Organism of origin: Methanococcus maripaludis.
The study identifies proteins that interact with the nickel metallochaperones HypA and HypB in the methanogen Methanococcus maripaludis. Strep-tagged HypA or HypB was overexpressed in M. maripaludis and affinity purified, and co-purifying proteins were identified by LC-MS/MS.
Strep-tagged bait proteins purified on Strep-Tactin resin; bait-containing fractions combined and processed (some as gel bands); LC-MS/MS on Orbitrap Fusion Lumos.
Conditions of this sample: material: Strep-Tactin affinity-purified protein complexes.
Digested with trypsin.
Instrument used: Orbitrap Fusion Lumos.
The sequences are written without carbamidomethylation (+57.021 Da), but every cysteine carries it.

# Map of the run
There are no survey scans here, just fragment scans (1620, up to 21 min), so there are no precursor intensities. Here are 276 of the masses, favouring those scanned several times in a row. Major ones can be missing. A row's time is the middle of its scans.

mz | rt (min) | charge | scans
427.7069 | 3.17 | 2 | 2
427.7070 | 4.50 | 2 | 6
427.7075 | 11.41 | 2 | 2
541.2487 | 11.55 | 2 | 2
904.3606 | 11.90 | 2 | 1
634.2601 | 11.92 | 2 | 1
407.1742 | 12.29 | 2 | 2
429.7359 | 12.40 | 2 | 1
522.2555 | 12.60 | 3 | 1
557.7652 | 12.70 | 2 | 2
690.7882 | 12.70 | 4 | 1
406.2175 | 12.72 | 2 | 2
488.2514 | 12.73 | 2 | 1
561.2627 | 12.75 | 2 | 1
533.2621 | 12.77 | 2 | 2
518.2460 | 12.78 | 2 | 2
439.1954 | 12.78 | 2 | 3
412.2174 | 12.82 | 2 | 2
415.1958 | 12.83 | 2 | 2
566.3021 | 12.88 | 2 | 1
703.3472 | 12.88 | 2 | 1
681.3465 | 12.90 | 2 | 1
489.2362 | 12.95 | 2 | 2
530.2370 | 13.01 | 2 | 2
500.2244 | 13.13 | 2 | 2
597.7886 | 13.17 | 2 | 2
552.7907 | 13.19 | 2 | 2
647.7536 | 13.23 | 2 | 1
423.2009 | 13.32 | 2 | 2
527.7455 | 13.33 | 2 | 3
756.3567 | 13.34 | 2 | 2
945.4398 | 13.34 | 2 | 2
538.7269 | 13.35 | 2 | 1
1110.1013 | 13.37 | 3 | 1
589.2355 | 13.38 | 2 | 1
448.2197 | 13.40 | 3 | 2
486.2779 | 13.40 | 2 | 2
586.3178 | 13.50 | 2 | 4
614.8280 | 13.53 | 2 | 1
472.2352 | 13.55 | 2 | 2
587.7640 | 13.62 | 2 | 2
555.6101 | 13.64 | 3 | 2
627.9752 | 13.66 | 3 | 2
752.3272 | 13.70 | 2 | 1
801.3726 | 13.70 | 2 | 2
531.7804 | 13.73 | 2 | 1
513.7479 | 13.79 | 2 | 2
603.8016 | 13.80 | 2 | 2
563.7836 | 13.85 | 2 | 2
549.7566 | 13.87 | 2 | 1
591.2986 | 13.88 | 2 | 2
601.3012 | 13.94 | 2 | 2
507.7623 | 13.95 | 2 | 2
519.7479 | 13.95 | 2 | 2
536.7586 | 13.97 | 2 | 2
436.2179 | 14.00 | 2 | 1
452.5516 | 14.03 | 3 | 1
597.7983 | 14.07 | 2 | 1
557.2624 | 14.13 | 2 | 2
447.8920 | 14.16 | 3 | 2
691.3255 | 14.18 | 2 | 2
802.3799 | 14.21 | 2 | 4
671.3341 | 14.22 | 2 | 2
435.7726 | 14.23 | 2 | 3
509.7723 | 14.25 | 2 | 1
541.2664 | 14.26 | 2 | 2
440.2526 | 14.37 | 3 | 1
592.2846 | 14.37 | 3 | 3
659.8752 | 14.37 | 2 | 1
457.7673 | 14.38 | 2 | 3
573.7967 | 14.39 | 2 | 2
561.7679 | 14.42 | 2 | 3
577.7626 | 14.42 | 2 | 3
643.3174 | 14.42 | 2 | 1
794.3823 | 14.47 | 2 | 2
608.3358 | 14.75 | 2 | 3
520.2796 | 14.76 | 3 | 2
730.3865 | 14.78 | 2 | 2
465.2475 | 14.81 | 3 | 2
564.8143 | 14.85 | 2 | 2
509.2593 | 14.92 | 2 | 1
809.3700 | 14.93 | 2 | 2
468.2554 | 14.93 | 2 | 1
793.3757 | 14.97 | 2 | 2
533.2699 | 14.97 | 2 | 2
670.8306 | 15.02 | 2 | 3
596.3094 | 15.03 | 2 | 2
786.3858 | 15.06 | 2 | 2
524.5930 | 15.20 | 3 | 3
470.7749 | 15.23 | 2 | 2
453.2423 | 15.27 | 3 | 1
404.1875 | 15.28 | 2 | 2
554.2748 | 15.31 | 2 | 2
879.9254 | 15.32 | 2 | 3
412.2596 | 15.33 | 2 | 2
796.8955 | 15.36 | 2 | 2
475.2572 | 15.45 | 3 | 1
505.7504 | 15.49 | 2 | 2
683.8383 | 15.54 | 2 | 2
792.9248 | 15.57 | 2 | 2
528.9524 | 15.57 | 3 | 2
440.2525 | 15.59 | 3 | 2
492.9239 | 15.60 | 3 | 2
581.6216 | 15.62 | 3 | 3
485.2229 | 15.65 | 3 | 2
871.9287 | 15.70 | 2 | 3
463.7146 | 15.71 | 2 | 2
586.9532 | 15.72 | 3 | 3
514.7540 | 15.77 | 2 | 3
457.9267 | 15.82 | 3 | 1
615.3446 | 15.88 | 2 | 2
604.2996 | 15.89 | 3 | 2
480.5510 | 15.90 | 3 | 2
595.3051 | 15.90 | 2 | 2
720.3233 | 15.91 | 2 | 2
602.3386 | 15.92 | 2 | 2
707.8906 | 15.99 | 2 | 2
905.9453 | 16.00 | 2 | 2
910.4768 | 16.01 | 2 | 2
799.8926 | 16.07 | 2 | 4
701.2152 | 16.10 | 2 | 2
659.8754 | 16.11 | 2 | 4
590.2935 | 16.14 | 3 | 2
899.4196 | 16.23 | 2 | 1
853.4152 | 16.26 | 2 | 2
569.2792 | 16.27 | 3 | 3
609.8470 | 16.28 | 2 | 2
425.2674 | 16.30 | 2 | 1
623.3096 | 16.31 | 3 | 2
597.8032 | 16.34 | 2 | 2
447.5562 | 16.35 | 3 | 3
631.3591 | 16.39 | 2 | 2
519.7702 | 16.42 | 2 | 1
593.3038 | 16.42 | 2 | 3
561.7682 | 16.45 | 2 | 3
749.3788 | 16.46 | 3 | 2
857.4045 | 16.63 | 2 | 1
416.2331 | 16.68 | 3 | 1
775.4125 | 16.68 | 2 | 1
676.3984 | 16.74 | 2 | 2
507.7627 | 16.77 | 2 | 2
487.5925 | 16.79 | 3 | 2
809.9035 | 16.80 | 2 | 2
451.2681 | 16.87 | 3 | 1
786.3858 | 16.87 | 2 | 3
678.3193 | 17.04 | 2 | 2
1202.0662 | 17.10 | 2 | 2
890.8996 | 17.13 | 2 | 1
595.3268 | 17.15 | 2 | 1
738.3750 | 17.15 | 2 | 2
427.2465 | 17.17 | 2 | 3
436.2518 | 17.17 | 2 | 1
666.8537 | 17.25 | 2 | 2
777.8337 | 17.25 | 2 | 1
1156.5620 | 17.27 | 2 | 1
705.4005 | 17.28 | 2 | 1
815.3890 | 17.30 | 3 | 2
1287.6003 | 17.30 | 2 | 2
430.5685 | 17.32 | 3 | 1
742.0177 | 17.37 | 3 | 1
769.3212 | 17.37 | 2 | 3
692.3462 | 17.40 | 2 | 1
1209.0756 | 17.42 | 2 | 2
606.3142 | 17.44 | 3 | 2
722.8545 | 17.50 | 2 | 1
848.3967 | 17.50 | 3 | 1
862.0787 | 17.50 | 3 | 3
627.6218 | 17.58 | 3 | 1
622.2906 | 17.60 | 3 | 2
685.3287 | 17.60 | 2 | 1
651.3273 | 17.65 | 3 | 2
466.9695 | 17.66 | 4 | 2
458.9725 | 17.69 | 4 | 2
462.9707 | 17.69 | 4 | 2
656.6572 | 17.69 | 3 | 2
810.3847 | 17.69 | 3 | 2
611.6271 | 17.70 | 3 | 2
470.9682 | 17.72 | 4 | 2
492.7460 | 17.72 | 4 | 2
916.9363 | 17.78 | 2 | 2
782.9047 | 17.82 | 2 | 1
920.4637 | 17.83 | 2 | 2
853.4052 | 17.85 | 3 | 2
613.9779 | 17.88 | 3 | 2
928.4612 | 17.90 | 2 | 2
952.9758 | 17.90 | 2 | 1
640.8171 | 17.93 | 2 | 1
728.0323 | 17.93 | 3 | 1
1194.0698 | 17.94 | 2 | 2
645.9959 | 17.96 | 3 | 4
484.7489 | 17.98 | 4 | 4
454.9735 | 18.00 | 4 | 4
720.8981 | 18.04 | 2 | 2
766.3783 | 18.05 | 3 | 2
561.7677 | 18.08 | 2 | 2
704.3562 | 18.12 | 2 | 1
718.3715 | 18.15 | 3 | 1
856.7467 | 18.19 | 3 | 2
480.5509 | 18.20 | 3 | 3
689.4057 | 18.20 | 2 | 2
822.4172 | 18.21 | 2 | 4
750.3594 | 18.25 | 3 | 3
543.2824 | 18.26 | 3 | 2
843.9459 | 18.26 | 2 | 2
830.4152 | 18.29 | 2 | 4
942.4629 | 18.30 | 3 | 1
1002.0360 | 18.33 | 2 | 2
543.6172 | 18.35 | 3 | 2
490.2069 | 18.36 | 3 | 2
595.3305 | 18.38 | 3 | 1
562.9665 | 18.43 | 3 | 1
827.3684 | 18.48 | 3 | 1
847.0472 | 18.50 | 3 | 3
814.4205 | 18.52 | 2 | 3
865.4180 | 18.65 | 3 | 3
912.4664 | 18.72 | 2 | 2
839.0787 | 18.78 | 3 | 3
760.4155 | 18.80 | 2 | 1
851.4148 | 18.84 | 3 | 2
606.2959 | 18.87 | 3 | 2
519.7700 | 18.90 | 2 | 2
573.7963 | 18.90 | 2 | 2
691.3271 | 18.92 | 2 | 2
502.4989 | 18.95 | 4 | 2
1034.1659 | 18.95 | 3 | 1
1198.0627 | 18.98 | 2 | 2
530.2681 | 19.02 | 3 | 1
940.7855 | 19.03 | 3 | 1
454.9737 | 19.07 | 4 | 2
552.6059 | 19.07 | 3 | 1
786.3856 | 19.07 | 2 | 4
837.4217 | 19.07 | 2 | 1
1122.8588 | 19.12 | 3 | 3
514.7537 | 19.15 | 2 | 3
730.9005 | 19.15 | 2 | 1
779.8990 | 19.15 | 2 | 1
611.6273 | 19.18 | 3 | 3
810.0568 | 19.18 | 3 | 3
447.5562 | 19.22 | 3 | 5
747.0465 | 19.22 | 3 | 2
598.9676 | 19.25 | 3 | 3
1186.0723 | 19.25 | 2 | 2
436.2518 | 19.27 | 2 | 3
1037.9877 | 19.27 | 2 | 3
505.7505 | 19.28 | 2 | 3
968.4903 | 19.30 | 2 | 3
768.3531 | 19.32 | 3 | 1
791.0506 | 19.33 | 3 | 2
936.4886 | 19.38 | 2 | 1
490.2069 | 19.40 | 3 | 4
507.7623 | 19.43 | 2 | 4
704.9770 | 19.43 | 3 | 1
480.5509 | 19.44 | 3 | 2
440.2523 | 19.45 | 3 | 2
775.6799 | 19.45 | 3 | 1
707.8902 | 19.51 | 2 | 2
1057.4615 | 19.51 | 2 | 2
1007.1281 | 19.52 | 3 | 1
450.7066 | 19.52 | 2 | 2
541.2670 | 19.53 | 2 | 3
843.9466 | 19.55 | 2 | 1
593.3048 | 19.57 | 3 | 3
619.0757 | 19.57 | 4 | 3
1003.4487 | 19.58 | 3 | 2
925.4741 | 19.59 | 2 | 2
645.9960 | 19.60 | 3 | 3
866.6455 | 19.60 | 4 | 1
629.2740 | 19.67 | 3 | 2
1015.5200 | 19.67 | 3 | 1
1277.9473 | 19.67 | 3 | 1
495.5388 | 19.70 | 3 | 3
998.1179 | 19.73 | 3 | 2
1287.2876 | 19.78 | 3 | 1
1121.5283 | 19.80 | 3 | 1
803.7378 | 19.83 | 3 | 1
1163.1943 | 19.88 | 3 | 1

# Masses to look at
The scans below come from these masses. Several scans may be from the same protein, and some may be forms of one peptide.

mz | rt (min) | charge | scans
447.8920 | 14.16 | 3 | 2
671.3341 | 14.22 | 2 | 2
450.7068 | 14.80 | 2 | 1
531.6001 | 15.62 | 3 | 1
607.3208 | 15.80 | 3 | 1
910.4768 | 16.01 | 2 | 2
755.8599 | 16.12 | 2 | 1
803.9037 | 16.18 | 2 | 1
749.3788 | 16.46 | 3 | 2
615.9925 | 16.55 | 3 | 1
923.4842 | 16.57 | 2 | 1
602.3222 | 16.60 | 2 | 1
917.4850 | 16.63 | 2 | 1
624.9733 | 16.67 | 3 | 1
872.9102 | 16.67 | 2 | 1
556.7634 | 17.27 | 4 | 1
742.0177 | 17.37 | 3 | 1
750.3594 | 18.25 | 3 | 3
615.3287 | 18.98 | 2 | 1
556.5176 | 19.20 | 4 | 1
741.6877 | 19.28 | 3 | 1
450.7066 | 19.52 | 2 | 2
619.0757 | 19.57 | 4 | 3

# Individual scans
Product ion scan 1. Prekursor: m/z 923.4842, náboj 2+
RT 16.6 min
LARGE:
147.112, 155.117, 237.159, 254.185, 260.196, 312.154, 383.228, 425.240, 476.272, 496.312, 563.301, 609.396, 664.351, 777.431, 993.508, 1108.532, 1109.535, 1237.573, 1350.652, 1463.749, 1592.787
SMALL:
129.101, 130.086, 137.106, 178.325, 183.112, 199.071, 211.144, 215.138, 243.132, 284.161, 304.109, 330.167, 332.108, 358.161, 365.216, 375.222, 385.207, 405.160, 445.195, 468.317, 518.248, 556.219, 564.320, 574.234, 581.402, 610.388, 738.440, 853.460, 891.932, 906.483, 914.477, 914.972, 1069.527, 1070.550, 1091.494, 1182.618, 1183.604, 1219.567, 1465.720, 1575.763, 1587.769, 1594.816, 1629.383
Ranking:
* (+26)-VKELLEDSEITSTDIK (0.85)
Matched peaks: 147.11 [y1], 260.20 [y2], 375.22 [y3], 476.27 [y4], 563.30 [y5], 664.35 [y6], 777.43 [y7], 906.48 [y8], 993.51 [y9], 1108.53 [y10], 1237.57 [y11], 1350.65 [y12], 1463.75 [y13], 1592.79 [y14], 254.19 [b2], 383.23 [b3], 496.31 [b4], 609.40 [b5], 738.44 [b6], 853.46 [b7], 1069.53 [b9], 1182.62 [b10], 129.10 [y1-H2O], 130.09 [y1-NH3], 1091.49 [y10-NH3], 1219.57 [y11-H2O], 1575.76 [y14-NH3], 237.16 [b2-NH3], 365.22 [b3-H2O], 468.32 [a4], 581.40 [a5], 914.48 [prec-H2O++], 914.97 [prec-NH3++], 215.14 [internal-IT], 243.13 [internal-EL], 312.15 [internal-SEI-H2O], 330.17 [internal-SEI], 332.11 [internal-EDS], 358.16 [internal-LED], 405.16 [internal-TSTD], 1109.54 [y10 isotope]

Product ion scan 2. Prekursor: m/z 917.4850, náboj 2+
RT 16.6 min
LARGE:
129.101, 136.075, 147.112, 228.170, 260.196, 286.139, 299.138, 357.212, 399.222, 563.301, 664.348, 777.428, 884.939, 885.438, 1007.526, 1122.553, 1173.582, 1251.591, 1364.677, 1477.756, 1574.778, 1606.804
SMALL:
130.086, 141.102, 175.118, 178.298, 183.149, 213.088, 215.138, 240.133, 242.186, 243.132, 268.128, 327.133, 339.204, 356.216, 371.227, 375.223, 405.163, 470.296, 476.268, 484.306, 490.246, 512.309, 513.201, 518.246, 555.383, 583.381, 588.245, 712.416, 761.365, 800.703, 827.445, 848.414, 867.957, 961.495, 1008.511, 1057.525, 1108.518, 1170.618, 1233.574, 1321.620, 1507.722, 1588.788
Against scan 1, this peptide measures about 12.00 Da lighter. Shared peaks include scan 1's y1, y2, y3, y4, y5, y6 and y7. Moved by the same mass: that scan's b9 to 1057.53, b10 to 1170.62.
Ranking:
* VKELLEDSE(me)ITSTDIK (0.90)
Matched peaks: 147.11 [y1], 260.20 [y2], 375.22 [y3], 476.27 [y4], 563.30 [y5], 664.35 [y6], 777.43 [y7], 1007.53 [y9], 1122.55 [y10], 1251.59 [y11], 1364.68 [y12], 1477.76 [y13], 1606.80 [y14], 867.96 [y15++], 228.17 [b2], 357.21 [b3], 470.30 [b4], 583.38 [b5], 712.42 [b6], 827.45 [b7], 1057.53 [b9], 1170.62 [b10], 1574.78 [b14], 129.10 [y1-H2O], 130.09 [y1-NH3], 242.19 [y2-H2O], 1233.57 [y11-H2O], 1588.79 [y14-H2O], 339.20 [b3-H2O], 555.38 [a5], 215.14 [internal-IT], 243.13 [internal-EL], 356.22 [internal-ELL], 371.23 [internal-KEL], 405.16 [internal-TSTD]

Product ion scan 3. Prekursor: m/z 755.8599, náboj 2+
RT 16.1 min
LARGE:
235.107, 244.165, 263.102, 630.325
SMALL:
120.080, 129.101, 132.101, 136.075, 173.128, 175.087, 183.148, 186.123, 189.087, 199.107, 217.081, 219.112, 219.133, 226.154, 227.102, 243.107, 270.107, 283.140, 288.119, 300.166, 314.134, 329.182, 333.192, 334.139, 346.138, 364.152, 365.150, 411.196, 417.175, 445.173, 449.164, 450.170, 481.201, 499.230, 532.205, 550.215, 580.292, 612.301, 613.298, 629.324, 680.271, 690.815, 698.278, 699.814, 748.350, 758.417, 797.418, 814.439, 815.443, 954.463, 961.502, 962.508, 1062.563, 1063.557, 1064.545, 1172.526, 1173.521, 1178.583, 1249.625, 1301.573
Ranking:
* DFADTFGKPANQSL (0.99)
Matched peaks: 132.10 [y1], 219.13 [y2], 629.32 [y6], 814.44 [y8], 961.50 [y9], 1062.56 [y10], 263.10 [b2], 334.14 [b3], 449.16 [b4], 550.22 [b5], 329.18 [y3-H2O], 612.30 [y6-NH3], 797.42 [y8-NH3], 580.29 [y11-H2O++], 532.21 [b5-H2O], 235.11 [a2], 186.12 [internal-GK], 189.09 [internal-DT-CO], 217.08 [internal-DT], 219.11 [internal-FA], 226.15 [internal-KP], 243.11 [internal-NQ], 270.11 [internal-ADT-H2O], 283.14 [internal-PAN], 288.12 [internal-ADT], 333.19 [internal-FGK], 346.14 [internal-DTF-H2O], 364.15 [internal-DTF], 411.20 [internal-PANQ], 120.08 [imm. F]

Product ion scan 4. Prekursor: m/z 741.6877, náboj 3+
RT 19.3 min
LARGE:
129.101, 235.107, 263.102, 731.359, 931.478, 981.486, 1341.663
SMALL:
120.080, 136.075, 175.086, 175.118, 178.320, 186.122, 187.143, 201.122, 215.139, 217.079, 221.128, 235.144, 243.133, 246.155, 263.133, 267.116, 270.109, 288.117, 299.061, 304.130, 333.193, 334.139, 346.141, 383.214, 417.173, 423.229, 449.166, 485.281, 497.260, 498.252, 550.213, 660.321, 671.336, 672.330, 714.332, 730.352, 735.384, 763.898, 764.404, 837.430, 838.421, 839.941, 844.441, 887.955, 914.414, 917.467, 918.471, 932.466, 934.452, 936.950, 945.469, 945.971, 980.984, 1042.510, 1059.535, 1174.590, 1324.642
Against scan 3, the neutral mass is about 712.34 Da heavier. Shared peaks include that scan's b2, b3, b4 and b5. Shifted by that mass: that scan's y1 to 844.44 (y7 here), y2 to 931.48 (y8 here), y6 to 1341.66 (y12 here).
Ranking:
* DFADTFGKPANQSLAYNHAR (0.99)
Matched peaks: 175.12 [y1], 246.16 [y2], 383.21 [y3], 497.26 [y4], 660.32 [y5], 731.36 [y6], 844.44 [y7], 931.48 [y8], 1059.54 [y9], 1341.66 [y12], 671.34 [y12++], 735.38 [y13++], 763.90 [y14++], 837.43 [y15++], 887.96 [y16++], 945.47 [y17++], 980.98 [y18++], 263.10 [b2], 334.14 [b3], 449.17 [b4], 550.21 [b5], 714.33 [y6-NH3], 1042.51 [y9-NH3], 1324.64 [y12-NH3], 936.95 [y17-NH3++], 235.11 [a2], 186.12 [internal-GK], 201.12 [internal-SL], 270.11 [internal-ADT-H2O], 288.12 [internal-ADT], 333.19 [internal-FGK], 120.08 [imm. F], 136.08 [imm. Y], 764.40 [y14++ isotope], 945.97 [y17++ isotope], 981.49 [y18++ isotope]

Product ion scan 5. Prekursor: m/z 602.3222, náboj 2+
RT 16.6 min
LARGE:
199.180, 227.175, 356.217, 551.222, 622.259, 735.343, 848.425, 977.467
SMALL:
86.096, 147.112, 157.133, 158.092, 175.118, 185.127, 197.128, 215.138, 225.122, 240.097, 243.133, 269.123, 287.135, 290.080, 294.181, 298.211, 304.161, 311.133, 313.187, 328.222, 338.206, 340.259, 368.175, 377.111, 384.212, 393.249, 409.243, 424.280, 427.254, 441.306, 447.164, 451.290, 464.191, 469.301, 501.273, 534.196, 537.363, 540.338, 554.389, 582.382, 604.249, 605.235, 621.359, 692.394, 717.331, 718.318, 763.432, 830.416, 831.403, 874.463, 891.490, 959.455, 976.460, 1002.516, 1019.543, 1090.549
Ranking:
* LIELLASCER (0.99)
Matched peaks: 175.12 [y1], 304.16 [y2], 464.19 [y3], 551.22 [y4], 622.26 [y5], 735.34 [y6], 368.18 [y6++], 848.43 [y7], 977.47 [y8], 1090.55 [y9], 227.18 [b2], 356.22 [b3], 469.30 [b4], 582.38 [b5], 158.09 [y1-NH3], 287.14 [y2-NH3], 447.16 [y3-NH3], 534.20 [y4-NH3], 604.25 [y5-H2O], 605.24 [y5-NH3], 717.33 [y6-H2O], 718.32 [y6-NH3], 830.42 [y7-H2O], 831.40 [y7-NH3], 959.46 [y8-H2O], 338.21 [b3-H2O], 451.29 [b4-H2O], 199.18 [a2], 328.22 [a3], 441.31 [a4], 554.39 [a5], 157.13 [internal-LA-CO], 185.13 [internal-LA], 215.14 [internal-IE-CO], 225.12 [internal-IE-H2O], 243.13 [internal-IE], 290.08 [internal-CE], 298.21 [internal-LLA], 377.11 [internal-SCE], 427.25 [internal-ELLA], 86.10 [imm. L/I]

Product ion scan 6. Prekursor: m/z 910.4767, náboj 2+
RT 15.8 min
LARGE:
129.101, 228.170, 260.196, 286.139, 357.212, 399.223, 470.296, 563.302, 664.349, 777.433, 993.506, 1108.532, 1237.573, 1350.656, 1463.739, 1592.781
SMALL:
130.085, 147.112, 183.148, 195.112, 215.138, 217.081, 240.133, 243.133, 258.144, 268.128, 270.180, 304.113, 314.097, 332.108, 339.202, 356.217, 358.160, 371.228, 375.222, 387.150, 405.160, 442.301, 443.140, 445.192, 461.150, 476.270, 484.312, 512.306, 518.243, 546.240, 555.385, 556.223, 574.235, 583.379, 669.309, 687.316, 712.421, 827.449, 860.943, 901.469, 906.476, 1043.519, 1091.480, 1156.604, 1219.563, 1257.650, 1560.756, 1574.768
Relative to scan 2, this peptide measures about 14.02 Da lighter. Shared peaks include that scan's b7, y1, y2, y3, y4, y5, y6 and y7. Shifted by that mass: that scan's b9 to 1043.52, b10 to 1156.60, b14 to 1560.76, y9 to 993.51, y10 to 1108.53.
Ranking:
* VKELLEDSEITSTDIK (0.99)
Matched peaks: 147.11 [y1], 260.20 [y2], 375.22 [y3], 476.27 [y4], 563.30 [y5], 664.35 [y6], 777.43 [y7], 906.48 [y8], 993.51 [y9], 1108.53 [y10], 1237.57 [y11], 1350.66 [y12], 1463.74 [y13], 1592.78 [y14], 860.94 [y15++], 228.17 [b2], 357.21 [b3], 470.30 [b4], 583.38 [b5], 712.42 [b6], 827.45 [b7], 1043.52 [b9], 1156.60 [b10], 1257.65 [b11], 1560.76 [b14], 129.10 [y1-H2O], 130.09 [y1-NH3], 1219.56 [y11-H2O], 1574.77 [y14-H2O], 339.20 [b3-H2O], 442.30 [a4], 555.39 [a5], 901.47 [prec-H2O++], 215.14 [internal-IT], 217.08 [internal-SE], 240.13 [internal-KE-H2O], 243.13 [internal-EL], 258.14 [internal-KE], 304.11 [internal-STD], 314.10 [internal-EDS-H2O], 332.11 [internal-EDS], 356.22 [internal-ELL], 358.16 [internal-LED], 371.23 [internal-KEL], 405.16 [internal-TSTD], 445.19 [internal-LEDS], 461.15 [internal-EDSE], 484.31 [internal-KELL]

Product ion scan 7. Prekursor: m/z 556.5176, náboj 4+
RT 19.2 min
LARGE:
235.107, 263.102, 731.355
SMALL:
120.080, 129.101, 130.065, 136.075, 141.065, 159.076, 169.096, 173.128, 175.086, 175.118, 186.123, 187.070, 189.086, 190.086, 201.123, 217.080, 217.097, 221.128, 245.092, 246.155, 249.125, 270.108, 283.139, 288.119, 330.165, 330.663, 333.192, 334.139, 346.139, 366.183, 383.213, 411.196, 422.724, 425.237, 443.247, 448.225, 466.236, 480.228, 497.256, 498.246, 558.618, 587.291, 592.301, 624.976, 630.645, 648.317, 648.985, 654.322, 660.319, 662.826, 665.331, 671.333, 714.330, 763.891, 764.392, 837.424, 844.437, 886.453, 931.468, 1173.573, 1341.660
The same neutral mass as scan 4, in a different charge state and at about the same time. Shared peaks include scan 4's y5, y6, y7, y8, y12, y12++, y14++ and y15++.
Ranking:
* DFADTFGKPANQSLAYNHAR (0.99)
Matched peaks: 175.12 [y1], 246.16 [y2], 383.21 [y3], 497.26 [y4], 660.32 [y5], 330.66 [y5++], 731.36 [y6], 366.18 [y6++], 844.44 [y7], 422.72 [y7++], 931.47 [y8], 466.24 [y8++], 1173.57 [y10], 587.29 [y10++], 1341.66 [y12], 671.33 [y12++], 763.89 [y14++], 837.42 [y15++], 558.62 [y15+++], 592.30 [y16+++], 630.65 [y17+++], 654.32 [y18+++], 263.10 [b2], 334.14 [b3], 480.23 [y4-NH3], 714.33 [y6-NH3], 662.83 [y12-NH3++], 245.09 [b2-H2O], 235.11 [a2], 159.08 [internal-AD-CO], 169.10 [internal-PA], 173.13 [internal-SL-CO], 186.12 [internal-GK], 187.07 [internal-AD], 189.09 [internal-DT-CO], 201.12 [internal-SL], 217.08 [internal-DT], 270.11 [internal-ADT-H2O], 283.14 [internal-PAN], 288.12 [internal-ADT], 333.19 [internal-FGK], 411.20 [internal-PANQ], 120.08 [imm. F], 136.08 [imm. Y], 764.39 [y14++ isotope]

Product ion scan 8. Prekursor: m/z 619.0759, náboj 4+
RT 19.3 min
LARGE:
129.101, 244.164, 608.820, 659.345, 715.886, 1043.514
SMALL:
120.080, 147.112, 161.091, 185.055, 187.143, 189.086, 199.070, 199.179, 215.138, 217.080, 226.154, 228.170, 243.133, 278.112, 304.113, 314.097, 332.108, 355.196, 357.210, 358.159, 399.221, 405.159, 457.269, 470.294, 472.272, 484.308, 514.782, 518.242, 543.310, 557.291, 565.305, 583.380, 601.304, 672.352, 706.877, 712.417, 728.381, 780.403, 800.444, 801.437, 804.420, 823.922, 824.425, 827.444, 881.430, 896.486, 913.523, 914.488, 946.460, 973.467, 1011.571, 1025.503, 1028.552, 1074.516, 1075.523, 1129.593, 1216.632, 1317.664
Compared with scan 6, this peptide measures about 653.34 Da heavier. The peaks in common include scan 6's b2, b3, b4, b5, b6, b7, b9 and y1. Shifted by that mass: that scan's y2 to 913.52 (y8 here), y3 to 1028.55 (y9 here), y4 to 1129.59 (y10 here), y5 to 1216.63 (y11 here).
Ranking:
* VKELLEDSEITSTDIKAEVEPK (0.99)
Matched peaks: 147.11 [y1], 244.16 [y2], 472.27 [y4], 672.35 [y6], 800.44 [y7], 913.52 [y8], 457.27 [y8++], 1028.55 [y9], 514.78 [y9++], 1129.59 [y10], 565.31 [y10++], 1216.63 [y11], 608.82 [y11++], 659.35 [y12++], 715.89 [y13++], 780.40 [y14++], 823.92 [y15++], 881.43 [y16++], 228.17 [b2], 357.21 [b3], 470.29 [b4], 583.38 [b5], 712.42 [b6], 827.44 [b7], 1043.51 [b9], 129.10 [y1-H2O], 226.15 [y2-H2O], 355.20 [y3-H2O], 706.88 [y13-H2O++], 1025.50 [b9-H2O], 161.09 [internal-TS-CO], 187.14 [internal-IT-CO], 189.09 [internal-TS], 199.07 [internal-SE-H2O], 215.14 [internal-IT], 217.08 [internal-SE], 243.13 [internal-EL], 304.11 [internal-STD], 314.10 [internal-EDS-H2O], 332.11 [internal-EDS], 358.16 [internal-LED], 405.16 [internal-TSTD], 484.31 [internal-KELL], 824.43 [y15++ isotope]

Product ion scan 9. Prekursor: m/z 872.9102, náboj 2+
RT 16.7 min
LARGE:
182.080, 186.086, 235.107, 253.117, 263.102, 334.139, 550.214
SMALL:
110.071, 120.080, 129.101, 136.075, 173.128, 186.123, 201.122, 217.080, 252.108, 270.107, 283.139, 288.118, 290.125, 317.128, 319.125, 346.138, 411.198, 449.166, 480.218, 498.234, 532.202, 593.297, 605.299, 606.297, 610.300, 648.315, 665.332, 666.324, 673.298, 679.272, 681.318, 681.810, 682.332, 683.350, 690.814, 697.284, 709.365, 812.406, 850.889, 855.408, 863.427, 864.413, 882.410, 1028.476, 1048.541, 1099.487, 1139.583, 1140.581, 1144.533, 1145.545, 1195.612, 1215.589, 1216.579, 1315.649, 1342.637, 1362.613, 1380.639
Compared with scan 3, the neutral mass is about 234.10 Da heavier. Shared peaks include scan 3's b2, b3, b4 and b5. Shifted by that mass: that scan's y6 to 863.43 (y8 here), y8 to 1048.54 (y10 here), y9 to 1195.61 (y11 here).
Ranking:
* DFADTFGKPANQSLAY (0.99)
Matched peaks: 182.08 [y1], 253.12 [y2], 863.43 [y8], 1048.54 [y10], 1195.61 [y11], 263.10 [b2], 334.14 [b3], 449.17 [b4], 550.21 [b5], 697.28 [b6], 532.20 [b5-H2O], 679.27 [b6-H2O], 681.81 [b13-NH3++], 235.11 [a2], 173.13 [internal-SL-CO], 186.09 [internal-AN], 186.12 [internal-GK], 201.12 [internal-SL], 217.08 [internal-DT], 270.11 [internal-ADT-H2O], 283.14 [internal-PAN], 288.12 [internal-ADT], 411.20 [internal-PANQ], 498.23 [internal-PANQS], 120.08 [imm. F], 136.08 [imm. Y]

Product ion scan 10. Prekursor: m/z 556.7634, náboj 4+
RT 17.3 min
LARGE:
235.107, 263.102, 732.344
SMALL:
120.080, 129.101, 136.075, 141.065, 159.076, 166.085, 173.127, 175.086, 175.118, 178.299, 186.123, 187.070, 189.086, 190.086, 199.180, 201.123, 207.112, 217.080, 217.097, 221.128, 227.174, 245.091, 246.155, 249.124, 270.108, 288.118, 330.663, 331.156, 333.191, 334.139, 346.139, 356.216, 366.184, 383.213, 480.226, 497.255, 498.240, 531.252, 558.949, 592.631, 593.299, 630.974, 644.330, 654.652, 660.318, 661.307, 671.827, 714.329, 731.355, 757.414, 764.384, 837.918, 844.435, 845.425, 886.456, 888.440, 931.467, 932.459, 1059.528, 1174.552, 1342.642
Relative to scan 7, the neutral mass is about 0.98 Da heavier. The peaks in common include that scan's y3, y4, y5, y5++, y6, y6++, y7 and y8. Shifted by that mass, divided by the ion's charge: scan 7's y10 to 1174.55, y12 to 1342.64, y12++ to 671.83, y14++ to 764.38, y15++ to 837.92.
Ranking:
* DFADTFGKPAN(deam)QSLAYNHAR (0.85)
* DFADTFGKPANQ(deam)SLAYNHAR (0.10)
The peaks do not settle the modification site.
Matched peaks for the first candidate: 175.12 [y1], 246.16 [y2], 383.21 [y3], 497.26 [y4], 660.32 [y5], 330.66 [y5++], 731.36 [y6], 366.18 [y6++], 844.44 [y7], 931.47 [y8], 1059.53 [y9], 1174.55 [y10], 1342.64 [y12], 671.83 [y12++], 764.38 [y14++], 837.92 [y15++], 558.95 [y15+++], 888.44 [y16++], 592.63 [y16+++], 630.97 [y17+++], 654.65 [y18+++], 263.10 [b2], 334.14 [b3], 480.23 [y4-NH3], 714.33 [y6-NH3], 245.09 [b2-H2O], 235.11 [a2], 159.08 [internal-AD-CO], 173.13 [internal-SL-CO], 186.12 [internal-GK], 187.07 [internal-AD], 189.09 [internal-DT-CO], 201.12 [internal-SL], 217.08 [internal-DT], 221.13 [internal-TF-CO], 249.12 [internal-TF], 270.11 [internal-ADT-H2O], 288.12 [internal-ADT], 333.19 [internal-FGK], 120.08 [imm. F], 136.08 [imm. Y]

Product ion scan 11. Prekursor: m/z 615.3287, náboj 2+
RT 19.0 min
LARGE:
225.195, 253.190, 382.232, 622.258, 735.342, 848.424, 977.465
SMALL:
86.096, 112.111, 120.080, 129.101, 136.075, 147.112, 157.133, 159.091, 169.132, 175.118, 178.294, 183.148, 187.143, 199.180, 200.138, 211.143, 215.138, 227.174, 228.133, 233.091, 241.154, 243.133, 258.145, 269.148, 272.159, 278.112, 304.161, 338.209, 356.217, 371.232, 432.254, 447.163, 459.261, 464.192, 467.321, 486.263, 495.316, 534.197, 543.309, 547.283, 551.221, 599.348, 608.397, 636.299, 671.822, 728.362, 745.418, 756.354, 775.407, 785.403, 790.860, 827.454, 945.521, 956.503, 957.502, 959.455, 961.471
Relative to scan 5, the neutral mass is about 26.01 Da heavier. Shared peaks include that scan's y1, y2, y3, y4, y5, y6, y7 and y8. Shifted by that mass: scan 5's b2 to 253.19, b3 to 382.23, b4 to 495.32, b5 to 608.40.
Ranking:
* (+26)-LIELLASCER (0.90)
Matched peaks: 175.12 [y1], 304.16 [y2], 464.19 [y3], 551.22 [y4], 622.26 [y5], 735.34 [y6], 848.42 [y7], 977.47 [y8], 253.19 [b2], 382.23 [b3], 495.32 [b4], 608.40 [b5], 447.16 [y3-NH3], 534.20 [y4-NH3], 959.46 [y8-H2O], 112.11 [a1], 225.20 [a2], 467.32 [a4], 199.18 [internal-LL-CO], 215.14 [internal-IE-CO], 227.17 [internal-LL], 243.13 [internal-IE], 272.16 [internal-LAS], 338.21 [internal-IEL-H2O], 356.22 [internal-IEL], 86.10 [imm. L/I]

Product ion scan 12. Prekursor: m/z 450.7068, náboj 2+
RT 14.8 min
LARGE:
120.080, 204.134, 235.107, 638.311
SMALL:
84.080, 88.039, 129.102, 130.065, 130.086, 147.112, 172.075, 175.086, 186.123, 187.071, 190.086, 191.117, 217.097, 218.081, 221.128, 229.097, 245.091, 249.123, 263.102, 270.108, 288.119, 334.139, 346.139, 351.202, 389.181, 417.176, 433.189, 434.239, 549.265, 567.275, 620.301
Relative to scan 3, this peptide measures about 610.31 Da lighter. Shared peaks include scan 3's b2 and b3. Shifted by that mass: that scan's y8 to 204.13 (y2 here), y9 to 351.20 (y3 here).
Ranking:
* DFADTFGK (0.99)
Matched peaks: 147.11 [y1], 204.13 [y2], 351.20 [y3], 567.28 [y5], 638.31 [y6], 263.10 [b2], 334.14 [b3], 129.10 [y1-H2O], 130.09 [y1-NH3], 186.12 [y2-H2O], 434.24 [y4-H2O], 549.27 [y5-H2O], 620.30 [y6-H2O], 245.09 [b2-H2O], 88.04 [a1], 235.11 [a2], 187.07 [internal-AD], 221.13 [internal-TF-CO], 249.12 [internal-TF], 270.11 [internal-ADT-H2O], 288.12 [internal-ADT], 84.08 [imm. K-NH3], 120.08 [imm. F]

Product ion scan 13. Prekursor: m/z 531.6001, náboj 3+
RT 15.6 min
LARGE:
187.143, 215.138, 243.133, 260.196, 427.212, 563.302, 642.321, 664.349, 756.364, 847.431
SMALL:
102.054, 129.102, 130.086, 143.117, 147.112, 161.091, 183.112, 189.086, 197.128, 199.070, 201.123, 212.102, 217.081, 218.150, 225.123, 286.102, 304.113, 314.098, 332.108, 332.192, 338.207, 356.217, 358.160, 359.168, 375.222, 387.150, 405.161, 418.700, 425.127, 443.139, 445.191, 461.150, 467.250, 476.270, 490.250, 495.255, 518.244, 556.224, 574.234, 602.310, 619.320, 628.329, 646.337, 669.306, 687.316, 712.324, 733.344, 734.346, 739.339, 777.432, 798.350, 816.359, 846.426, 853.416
Compared with scan 6, this peptide measures about 227.16 Da lighter. Shared peaks include that scan's y1, y2, y3, y4, y5, y6 and y7. Shifted by that mass: that scan's b4 to 243.13 (b2 here), b5 to 356.22 (b3 here), b9 to 816.36 (b7 here).
Ranking:
* ELLEDSEITSTDIK (0.99)
Matched peaks: 147.11 [y1], 260.20 [y2], 375.22 [y3], 476.27 [y4], 563.30 [y5], 664.35 [y6], 777.43 [y7], 243.13 [b2], 356.22 [b3], 687.32 [b6], 816.36 [b7], 129.10 [y1-H2O], 130.09 [y1-NH3], 646.34 [y6-H2O], 225.12 [b2-H2O], 338.21 [b3-H2O], 467.25 [b4-H2O], 669.31 [b6-H2O], 798.35 [b7-H2O], 102.05 [a1], 215.14 [a2], 161.09 [internal-TS-CO], 189.09 [internal-TS], 199.07 [internal-SE-H2O], 217.08 [internal-SE], 286.10 [internal-STD-H2O], 304.11 [internal-STD], 314.10 [internal-EDS-H2O], 332.11 [internal-EDS], 358.16 [internal-LED], 405.16 [internal-TSTD], 445.19 [internal-LEDS], 461.15 [internal-EDSE]

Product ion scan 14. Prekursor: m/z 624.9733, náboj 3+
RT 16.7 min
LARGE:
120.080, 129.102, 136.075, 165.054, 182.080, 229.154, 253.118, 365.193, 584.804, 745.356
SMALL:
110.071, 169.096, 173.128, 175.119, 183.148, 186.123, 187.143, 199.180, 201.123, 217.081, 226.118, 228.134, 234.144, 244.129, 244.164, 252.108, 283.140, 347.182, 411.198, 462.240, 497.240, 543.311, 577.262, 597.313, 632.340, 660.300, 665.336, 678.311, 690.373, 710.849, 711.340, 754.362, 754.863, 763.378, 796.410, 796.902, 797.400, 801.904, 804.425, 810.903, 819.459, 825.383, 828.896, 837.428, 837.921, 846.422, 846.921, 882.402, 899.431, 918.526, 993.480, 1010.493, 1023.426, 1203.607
Relative to scan 9, the neutral mass is about 128.09 Da heavier. Recurring here: scan 9's y1 and y2. Moved by the same mass: that scan's b4 to 577.26 (b5 here), b5 to 678.31 (b6 here), b6 to 825.38 (b7 here).
Ranking:
* KDFADTFGKPANQSLAY (0.99)
Matched peaks: 182.08 [y1], 253.12 [y2], 244.13 [b2], 577.26 [b5], 678.31 [b6], 825.38 [b7], 882.40 [b8], 1010.49 [b9], 710.85 [b13++], 754.36 [b14++], 810.90 [b15++], 846.42 [b16++], 226.12 [b2-H2O], 660.30 [b6-H2O], 497.24 [b9-NH3++], 745.36 [b14-H2O++], 801.90 [b15-H2O++], 169.10 [internal-PA], 173.13 [internal-SL-CO], 186.12 [internal-GK], 201.12 [internal-SL], 217.08 [internal-DT], 283.14 [internal-PAN], 411.20 [internal-PANQ], 120.08 [imm. F], 136.08 [imm. Y], 754.86 [b14++ isotope], 846.92 [b16++ isotope]

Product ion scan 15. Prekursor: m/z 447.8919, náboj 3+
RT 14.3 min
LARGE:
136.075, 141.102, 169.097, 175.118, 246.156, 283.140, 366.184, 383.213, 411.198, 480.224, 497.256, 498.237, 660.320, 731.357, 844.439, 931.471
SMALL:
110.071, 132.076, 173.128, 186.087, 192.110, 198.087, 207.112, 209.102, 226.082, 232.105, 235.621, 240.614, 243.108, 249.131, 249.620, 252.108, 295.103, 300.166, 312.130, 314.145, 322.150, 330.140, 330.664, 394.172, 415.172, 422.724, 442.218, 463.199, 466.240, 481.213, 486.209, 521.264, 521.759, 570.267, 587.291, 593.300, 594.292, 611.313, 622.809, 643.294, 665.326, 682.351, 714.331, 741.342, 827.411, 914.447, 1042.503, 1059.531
Against scan 4, the neutral mass is about 881.39 Da lighter. Shared peaks include scan 4's y2, y3, y4, y5, y6, y7, y8 and y9.
Ranking:
* PANQSLAYNHAR (0.99)
Matched peaks: 175.12 [y1], 246.16 [y2], 383.21 [y3], 192.11 [y3++], 497.26 [y4], 249.13 [y4++], 660.32 [y5], 330.66 [y5++], 731.36 [y6], 366.18 [y6++], 844.44 [y7], 422.72 [y7++], 931.47 [y8], 466.24 [y8++], 1059.53 [y9], 587.29 [y10++], 622.81 [y11++], 169.10 [b2], 283.14 [b3], 411.20 [b4], 611.31 [b6], 682.35 [b7], 643.29 [y5-NH3], 322.15 [y5-NH3++], 714.33 [y6-NH3], 914.45 [y8-NH3], 1042.50 [y9-NH3], 521.26 [y9-H2O++], 521.76 [y9-NH3++], 394.17 [b4-NH3], 593.30 [b6-H2O], 594.29 [b6-NH3], 665.33 [b7-NH3], 141.10 [a2], 442.22 [prec-NH3+++], 186.09 [internal-AN], 209.10 [internal-HA], 243.11 [internal-NQ], 252.11 [internal-NH], 312.13 [internal-NQS-H2O], 314.15 [internal-ANQ], 330.14 [internal-NQS], 415.17 [internal-YNH], 486.21 [internal-AYNH], 110.07 [imm. H], 136.08 [imm. Y]

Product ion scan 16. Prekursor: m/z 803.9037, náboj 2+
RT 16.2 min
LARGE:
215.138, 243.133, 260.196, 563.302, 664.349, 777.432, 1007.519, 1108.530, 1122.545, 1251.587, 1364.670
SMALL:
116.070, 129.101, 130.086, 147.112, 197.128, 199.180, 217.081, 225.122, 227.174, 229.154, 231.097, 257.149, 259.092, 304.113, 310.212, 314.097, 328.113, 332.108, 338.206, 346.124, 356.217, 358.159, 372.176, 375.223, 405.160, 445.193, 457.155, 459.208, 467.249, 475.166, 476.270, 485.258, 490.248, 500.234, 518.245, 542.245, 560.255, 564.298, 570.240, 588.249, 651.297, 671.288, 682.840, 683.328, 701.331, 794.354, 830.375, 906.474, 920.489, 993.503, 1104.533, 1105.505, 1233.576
Compared with scan 13, the neutral mass is about 14.01 Da heavier. The peaks in common include that scan's b3, y1, y2, y3, y4, y5, y6 and y7. Shifted by that mass: scan 13's b6 to 701.33, b7 to 830.38.
Ranking:
* ELLED(me)SEITSTDIK (0.75)
* ELLEDSE(me)ITSTDIK (0.10)
The peaks do not settle the modification site.
Matched peaks for the first candidate: 147.11 [y1], 260.20 [y2], 375.22 [y3], 476.27 [y4], 563.30 [y5], 664.35 [y6], 777.43 [y7], 906.47 [y8], 993.50 [y9], 1122.55 [y10], 1251.59 [y11], 1364.67 [y12], 682.84 [y12++], 243.13 [b2], 356.22 [b3], 485.26 [b4], 701.33 [b6], 830.38 [b7], 129.10 [y1-H2O], 130.09 [y1-NH3], 1104.53 [y10-H2O], 1233.58 [y11-H2O], 225.12 [b2-H2O], 338.21 [b3-H2O], 467.25 [b4-H2O], 683.33 [b6-H2O], 215.14 [a2], 199.18 [internal-LL-CO], 217.08 [internal-D(me)S], 227.17 [internal-LL], 231.10 [internal-ED(me)-CO], 259.09 [internal-ED(me)], 304.11 [internal-STD], 328.11 [internal-ED(me)S-H2O], 346.12 [internal-ED(me)S], 372.18 [internal-LED(me)], 405.16 [internal-TSTD], 459.21 [internal-LED(me)S], 475.17 [internal-ED(me)SE]

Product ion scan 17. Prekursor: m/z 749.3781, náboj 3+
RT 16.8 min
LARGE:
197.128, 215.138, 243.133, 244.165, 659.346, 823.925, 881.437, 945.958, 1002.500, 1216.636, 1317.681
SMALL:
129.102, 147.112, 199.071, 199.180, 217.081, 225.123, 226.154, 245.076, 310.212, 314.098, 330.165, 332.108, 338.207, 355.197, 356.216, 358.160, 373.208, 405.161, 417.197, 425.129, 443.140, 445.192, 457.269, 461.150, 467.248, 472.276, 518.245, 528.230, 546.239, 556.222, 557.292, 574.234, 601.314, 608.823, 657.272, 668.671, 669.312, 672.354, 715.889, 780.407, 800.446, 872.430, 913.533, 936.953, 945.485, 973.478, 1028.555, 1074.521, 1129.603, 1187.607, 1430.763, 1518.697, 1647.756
Against scan 8, this peptide measures about 227.16 Da lighter. Shared peaks include scan 8's y10, y11, y11++, y12++, y13++, y14++, y15++ and y16++. Shifted by that mass: that scan's b4 to 243.13 (b2 here), b5 to 356.22 (b3 here).
Ranking:
* ELLEDSEITSTDIKAEVEPK (0.99)
Matched peaks: 147.11 [y1], 244.17 [y2], 373.21 [y3], 472.28 [y4], 601.31 [y5], 672.35 [y6], 800.45 [y7], 913.53 [y8], 457.27 [y8++], 1028.56 [y9], 1129.60 [y10], 1216.64 [y11], 608.82 [y11++], 1317.68 [y12], 659.35 [y12++], 1430.76 [y13], 715.89 [y13++], 780.41 [y14++], 823.93 [y15++], 881.44 [y16++], 945.96 [y17++], 1002.50 [y18++], 668.67 [y18+++], 243.13 [b2], 356.22 [b3], 129.10 [y1-H2O], 226.15 [y2-H2O], 355.20 [y3-H2O], 872.43 [y16-H2O++], 936.95 [y17-H2O++], 225.12 [b2-H2O], 338.21 [b3-H2O], 467.25 [b4-H2O], 669.31 [b6-H2O], 215.14 [a2], 199.07 [internal-SE-H2O], 217.08 [internal-SE], 245.08 [internal-ED], 314.10 [internal-EDS-H2O], 330.17 [internal-SEI], 332.11 [internal-EDS], 358.16 [internal-LED], 405.16 [internal-TSTD], 417.20 [internal-STDI], 445.19 [internal-LEDS], 461.15 [internal-EDSE]

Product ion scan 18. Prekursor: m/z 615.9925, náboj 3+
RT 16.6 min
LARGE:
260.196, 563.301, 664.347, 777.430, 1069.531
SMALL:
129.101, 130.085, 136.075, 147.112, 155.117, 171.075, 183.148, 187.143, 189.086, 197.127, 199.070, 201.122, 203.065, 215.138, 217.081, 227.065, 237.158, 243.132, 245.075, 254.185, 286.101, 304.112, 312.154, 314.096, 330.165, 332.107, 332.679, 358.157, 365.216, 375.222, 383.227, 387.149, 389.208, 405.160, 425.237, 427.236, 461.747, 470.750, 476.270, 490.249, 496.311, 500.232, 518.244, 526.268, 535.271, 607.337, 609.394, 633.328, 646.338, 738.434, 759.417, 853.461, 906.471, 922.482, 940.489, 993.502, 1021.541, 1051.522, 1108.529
The same neutral mass as scan 1, in a different charge state and at about the same time. The peaks in common include that scan's y3, y4, y5, y6, y7, y8, y9 and y10.
Ranking:
* (+26)-VKELLEDSEITSTDIK (0.85)
Matched peaks: 147.11 [y1], 260.20 [y2], 375.22 [y3], 476.27 [y4], 563.30 [y5], 664.35 [y6], 332.68 [y6++], 777.43 [y7], 906.47 [y8], 993.50 [y9], 1108.53 [y10], 254.19 [b2], 383.23 [b3], 496.31 [b4], 609.39 [b5], 738.43 [b6], 853.46 [b7], 427.24 [b7++], 940.49 [b8], 470.75 [b8++], 1069.53 [b9], 535.27 [b9++], 129.10 [y1-H2O], 130.09 [y1-NH3], 646.34 [y6-H2O], 759.42 [y7-H2O], 237.16 [b2-NH3], 365.22 [b3-H2O], 922.48 [b8-H2O], 461.75 [b8-H2O++], 1051.52 [b9-H2O], 526.27 [b9-H2O++], 633.33 [b11-H2O++], 171.08 [internal-TS-H2O], 187.14 [internal-IT-CO], 189.09 [internal-TS], 197.13 [internal-IT-H2O], 199.07 [internal-SE-H2O], 203.07 [internal-DS], 215.14 [internal-IT], 217.08 [internal-SE], 227.07 [internal-ED-H2O], 243.13 [internal-EL], 245.08 [internal-ED], 286.10 [internal-STD-H2O], 304.11 [internal-STD], 312.15 [internal-SEI-H2O], 314.10 [internal-EDS-H2O], 330.17 [internal-SEI], 332.11 [internal-EDS], 358.16 [internal-LED], 405.16 [internal-TSTD]

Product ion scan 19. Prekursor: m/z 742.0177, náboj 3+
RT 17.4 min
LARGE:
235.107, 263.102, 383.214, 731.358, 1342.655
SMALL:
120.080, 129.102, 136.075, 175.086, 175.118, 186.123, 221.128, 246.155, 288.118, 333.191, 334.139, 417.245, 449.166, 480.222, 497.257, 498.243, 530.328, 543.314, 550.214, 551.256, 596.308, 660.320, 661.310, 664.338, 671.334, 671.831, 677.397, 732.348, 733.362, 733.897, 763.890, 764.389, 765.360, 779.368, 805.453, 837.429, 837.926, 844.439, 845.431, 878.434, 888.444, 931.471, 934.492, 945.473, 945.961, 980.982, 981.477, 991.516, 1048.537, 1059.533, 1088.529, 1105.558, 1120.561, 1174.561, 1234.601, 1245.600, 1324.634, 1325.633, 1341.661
The same neutral mass as scan 10, at another charge and at about the same time. Recurring here: scan 10's y8, y9, y10, y12, y12++, y14++, y15++ and y16++.
Ranking:
* DFADTFGKPAN(deam)QSLAYNHAR (0.90)
* DFADTFGKPANQ(deam)SLAYNHAR (0.05)
The peaks do not settle the modification site.
Matched peaks for the first candidate: 175.12 [y1], 246.16 [y2], 383.21 [y3], 497.26 [y4], 660.32 [y5], 731.36 [y6], 844.44 [y7], 931.47 [y8], 1059.53 [y9], 1174.56 [y10], 1245.60 [y11], 1342.66 [y12], 671.83 [y12++], 764.39 [y14++], 837.93 [y15++], 888.44 [y16++], 945.96 [y17++], 981.48 [y18++], 263.10 [b2], 334.14 [b3], 449.17 [b4], 550.21 [b5], 1324.63 [y12-H2O], 1325.63 [y12-NH3], 235.11 [a2], 186.12 [internal-GK], 288.12 [internal-ADT], 333.19 [internal-FGK], 120.08 [imm. F], 136.08 [imm. Y]

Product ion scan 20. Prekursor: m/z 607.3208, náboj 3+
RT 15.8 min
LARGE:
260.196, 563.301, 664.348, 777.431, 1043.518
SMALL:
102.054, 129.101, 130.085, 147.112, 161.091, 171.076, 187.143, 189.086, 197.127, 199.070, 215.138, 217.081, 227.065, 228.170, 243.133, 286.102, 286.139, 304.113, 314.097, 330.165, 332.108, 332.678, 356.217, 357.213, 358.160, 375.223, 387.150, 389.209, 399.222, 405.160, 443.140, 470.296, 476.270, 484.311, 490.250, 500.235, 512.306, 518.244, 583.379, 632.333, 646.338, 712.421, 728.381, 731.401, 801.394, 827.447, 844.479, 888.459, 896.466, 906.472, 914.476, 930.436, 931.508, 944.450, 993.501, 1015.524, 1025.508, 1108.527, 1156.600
Same neutral mass as scan 6, at another charge and at about the same time. Shared peaks include that scan's y3, y4, y5, y6, y7, y8, y9 and y10.
Ranking:
* VKELLEDSEITSTDIK (0.99)
Matched peaks: 147.11 [y1], 260.20 [y2], 375.22 [y3], 476.27 [y4], 563.30 [y5], 664.35 [y6], 332.68 [y6++], 777.43 [y7], 906.47 [y8], 993.50 [y9], 1108.53 [y10], 228.17 [b2], 357.21 [b3], 470.30 [b4], 583.38 [b5], 712.42 [b6], 827.45 [b7], 914.48 [b8], 1043.52 [b9], 1156.60 [b10], 129.10 [y1-H2O], 130.09 [y1-NH3], 646.34 [y6-H2O], 888.46 [y8-H2O], 896.47 [b8-H2O], 1025.51 [b9-H2O], 1015.52 [a9], 161.09 [internal-TS-CO], 171.08 [internal-TS-H2O], 187.14 [internal-IT-CO], 189.09 [internal-TS], 197.13 [internal-IT-H2O], 199.07 [internal-SE-H2O], 215.14 [internal-IT], 217.08 [internal-SE], 243.13 [internal-EL], 286.10 [internal-STD-H2O], 304.11 [internal-STD], 314.10 [internal-EDS-H2O], 330.17 [internal-SEI], 332.11 [internal-EDS], 356.22 [internal-ELL], 358.16 [internal-LED], 405.16 [internal-TSTD], 484.31 [internal-KELL], 102.05 [imm. E]

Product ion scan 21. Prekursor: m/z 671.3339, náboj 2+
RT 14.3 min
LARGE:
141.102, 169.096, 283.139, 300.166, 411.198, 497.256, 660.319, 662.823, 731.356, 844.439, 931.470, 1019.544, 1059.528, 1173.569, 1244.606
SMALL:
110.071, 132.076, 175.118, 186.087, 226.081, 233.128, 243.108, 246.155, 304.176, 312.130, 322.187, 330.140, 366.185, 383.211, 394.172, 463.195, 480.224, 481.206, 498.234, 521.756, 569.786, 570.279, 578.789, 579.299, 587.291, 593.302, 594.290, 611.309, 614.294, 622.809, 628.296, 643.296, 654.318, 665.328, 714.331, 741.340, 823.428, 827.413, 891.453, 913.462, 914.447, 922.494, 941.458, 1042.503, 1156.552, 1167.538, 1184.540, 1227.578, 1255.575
The same neutral mass as scan 15, in a different charge state and at about the same time. Shared peaks include scan 15's y5, y6, y6++, y7, y8, y9, y10++ and y11++.
Ranking:
* PANQSLAYNHAR (0.99)
Matched peaks: 175.12 [y1], 246.16 [y2], 383.21 [y3], 497.26 [y4], 660.32 [y5], 731.36 [y6], 366.19 [y6++], 844.44 [y7], 931.47 [y8], 1059.53 [y9], 1173.57 [y10], 587.29 [y10++], 1244.61 [y11], 622.81 [y11++], 169.10 [b2], 283.14 [b3], 411.20 [b4], 498.23 [b5], 611.31 [b6], 1167.54 [b11], 643.30 [y5-NH3], 714.33 [y6-NH3], 913.46 [y8-H2O], 914.45 [y8-NH3], 1042.50 [y9-NH3], 521.76 [y9-NH3++], 1156.55 [y10-NH3], 1227.58 [y11-NH3], 614.29 [y11-NH3++], 394.17 [b4-NH3], 480.22 [b5-H2O], 481.21 [b5-NH3], 593.30 [b6-H2O], 594.29 [b6-NH3], 665.33 [b7-NH3], 141.10 [a2], 662.82 [prec-NH3++], 186.09 [internal-AN], 243.11 [internal-NQ], 312.13 [internal-NQS-H2O], 330.14 [internal-NQS], 110.07 [imm. H]

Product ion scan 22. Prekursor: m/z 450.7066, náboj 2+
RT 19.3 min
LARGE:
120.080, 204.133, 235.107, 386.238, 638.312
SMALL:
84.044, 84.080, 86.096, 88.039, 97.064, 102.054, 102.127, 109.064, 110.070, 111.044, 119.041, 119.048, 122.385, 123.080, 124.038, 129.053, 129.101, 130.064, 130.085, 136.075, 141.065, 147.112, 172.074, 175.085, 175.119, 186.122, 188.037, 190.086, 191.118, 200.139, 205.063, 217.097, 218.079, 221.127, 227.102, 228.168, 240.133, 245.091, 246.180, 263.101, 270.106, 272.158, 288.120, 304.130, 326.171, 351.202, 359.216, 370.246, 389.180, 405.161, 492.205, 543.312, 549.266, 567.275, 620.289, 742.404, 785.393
The same precursor as scan 12, but 5 min later. Recurring here: scan 12's b2, y1, y2, y3, y5 and y6.
Ranking:
* DFADTFGK (0.99)
Matched peaks: 147.11 [y1], 204.13 [y2], 351.20 [y3], 567.28 [y5], 638.31 [y6], 263.10 [b2], 129.10 [y1-H2O], 130.09 [y1-NH3], 186.12 [y2-H2O], 549.27 [y5-H2O], 245.09 [b2-H2O], 88.04 [a1], 235.11 [a2], 270.11 [internal-ADT-H2O], 288.12 [internal-ADT], 84.08 [imm. K-NH3], 120.08 [imm. F]

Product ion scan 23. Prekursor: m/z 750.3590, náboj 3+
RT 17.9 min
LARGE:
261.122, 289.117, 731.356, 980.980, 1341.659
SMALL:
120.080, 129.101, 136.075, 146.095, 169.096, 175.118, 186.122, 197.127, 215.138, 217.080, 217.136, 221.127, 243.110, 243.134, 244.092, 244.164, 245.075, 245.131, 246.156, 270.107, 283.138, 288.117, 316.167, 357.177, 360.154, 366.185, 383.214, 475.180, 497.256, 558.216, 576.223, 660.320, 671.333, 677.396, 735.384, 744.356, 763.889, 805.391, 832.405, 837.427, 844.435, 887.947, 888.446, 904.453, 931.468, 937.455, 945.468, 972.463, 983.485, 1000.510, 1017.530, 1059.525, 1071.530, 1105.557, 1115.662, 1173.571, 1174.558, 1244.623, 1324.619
Against scan 7, the neutral mass is about 26.01 Da heavier. Shared peaks include scan 7's y6++, y7, y8, y10, y12, y12++, y14++ and y15++. Shifted by that mass: scan 7's b2 to 289.12, b3 to 360.15.
Ranking:
* (+26)-DFADTFGKPANQSLAYNHAR (0.90)
Matched peaks: 175.12 [y1], 246.16 [y2], 383.21 [y3], 497.26 [y4], 660.32 [y5], 731.36 [y6], 366.19 [y6++], 844.44 [y7], 931.47 [y8], 1059.53 [y9], 1173.57 [y10], 1244.62 [y11], 1341.66 [y12], 671.33 [y12++], 735.38 [y13++], 763.89 [y14++], 837.43 [y15++], 887.95 [y16++], 945.47 [y17++], 980.98 [y18++], 289.12 [b2], 360.15 [b3], 475.18 [b4], 576.22 [b5], 1324.62 [y12-NH3], 972.46 [y18-NH3++], 558.22 [b5-H2O], 261.12 [a2], 744.36 [prec-H2O+++], 169.10 [internal-PA], 186.12 [internal-GK], 217.08 [internal-DT], 270.11 [internal-ADT-H2O], 283.14 [internal-PAN], 288.12 [internal-ADT], 120.08 [imm. F], 136.08 [imm. Y], 888.45 [y16++ isotope]

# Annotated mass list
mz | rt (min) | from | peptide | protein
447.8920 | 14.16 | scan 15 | PANQSLAYNHAR | vhuA
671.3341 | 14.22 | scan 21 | PANQSLAYNHAR | vhuA
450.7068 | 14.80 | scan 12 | DFADTFGK | vhuA
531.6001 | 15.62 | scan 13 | ELLEDSEITSTDIK | vhuA
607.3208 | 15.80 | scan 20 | VKELLEDSEITSTDIK | vhuA
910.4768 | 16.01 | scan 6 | VKELLEDSEITSTDIK | vhuA
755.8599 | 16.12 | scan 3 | DFADTFGKPANQSL | vhuA
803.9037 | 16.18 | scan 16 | ELLED(me)SEITSTDIK (site uncertain) | vhuA
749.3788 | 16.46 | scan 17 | ELLEDSEITSTDIKAEVEPK | vhuA
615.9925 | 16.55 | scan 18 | (+26)-VKELLEDSEITSTDIK | vhuA
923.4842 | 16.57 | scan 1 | (+26)-VKELLEDSEITSTDIK | vhuA
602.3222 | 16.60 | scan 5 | LIELLASCER | vhuA
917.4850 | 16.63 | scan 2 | VKELLEDSE(me)ITSTDIK | vhuA
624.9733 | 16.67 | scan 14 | KDFADTFGKPANQSLAY | vhuA
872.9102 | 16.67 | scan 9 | DFADTFGKPANQSLAY | vhuA
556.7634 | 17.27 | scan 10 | DFADTFGKPAN(deam)QSLAYNHAR (site uncertain) | vhuA
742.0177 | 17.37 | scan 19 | DFADTFGKPAN(deam)QSLAYNHAR (site uncertain) | vhuA
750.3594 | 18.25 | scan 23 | (+26)-DFADTFGKPANQSLAYNHAR | vhuA
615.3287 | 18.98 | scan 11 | (+26)-LIELLASCER | vhuA
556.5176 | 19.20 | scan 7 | DFADTFGKPANQSLAYNHAR | vhuA
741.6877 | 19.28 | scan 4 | DFADTFGKPANQSLAYNHAR | vhuA
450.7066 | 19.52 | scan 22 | DFADTFGK | vhuA
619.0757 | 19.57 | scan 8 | VKELLEDSEITSTDIKAEVEPK | vhuA

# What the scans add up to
- Scans 1, 2, 3, 4, 5, 6, 7, 8, 9, 10, 11, 12, 13, 14, 15, 16, 17, 18, 19, 20, 21, 22 and 23: 11 peptides of F420-non-reducing hydrogenase subunit alpha (vhuA, Q6LWL5). These scans cover residues 310-362 of its 418 residues.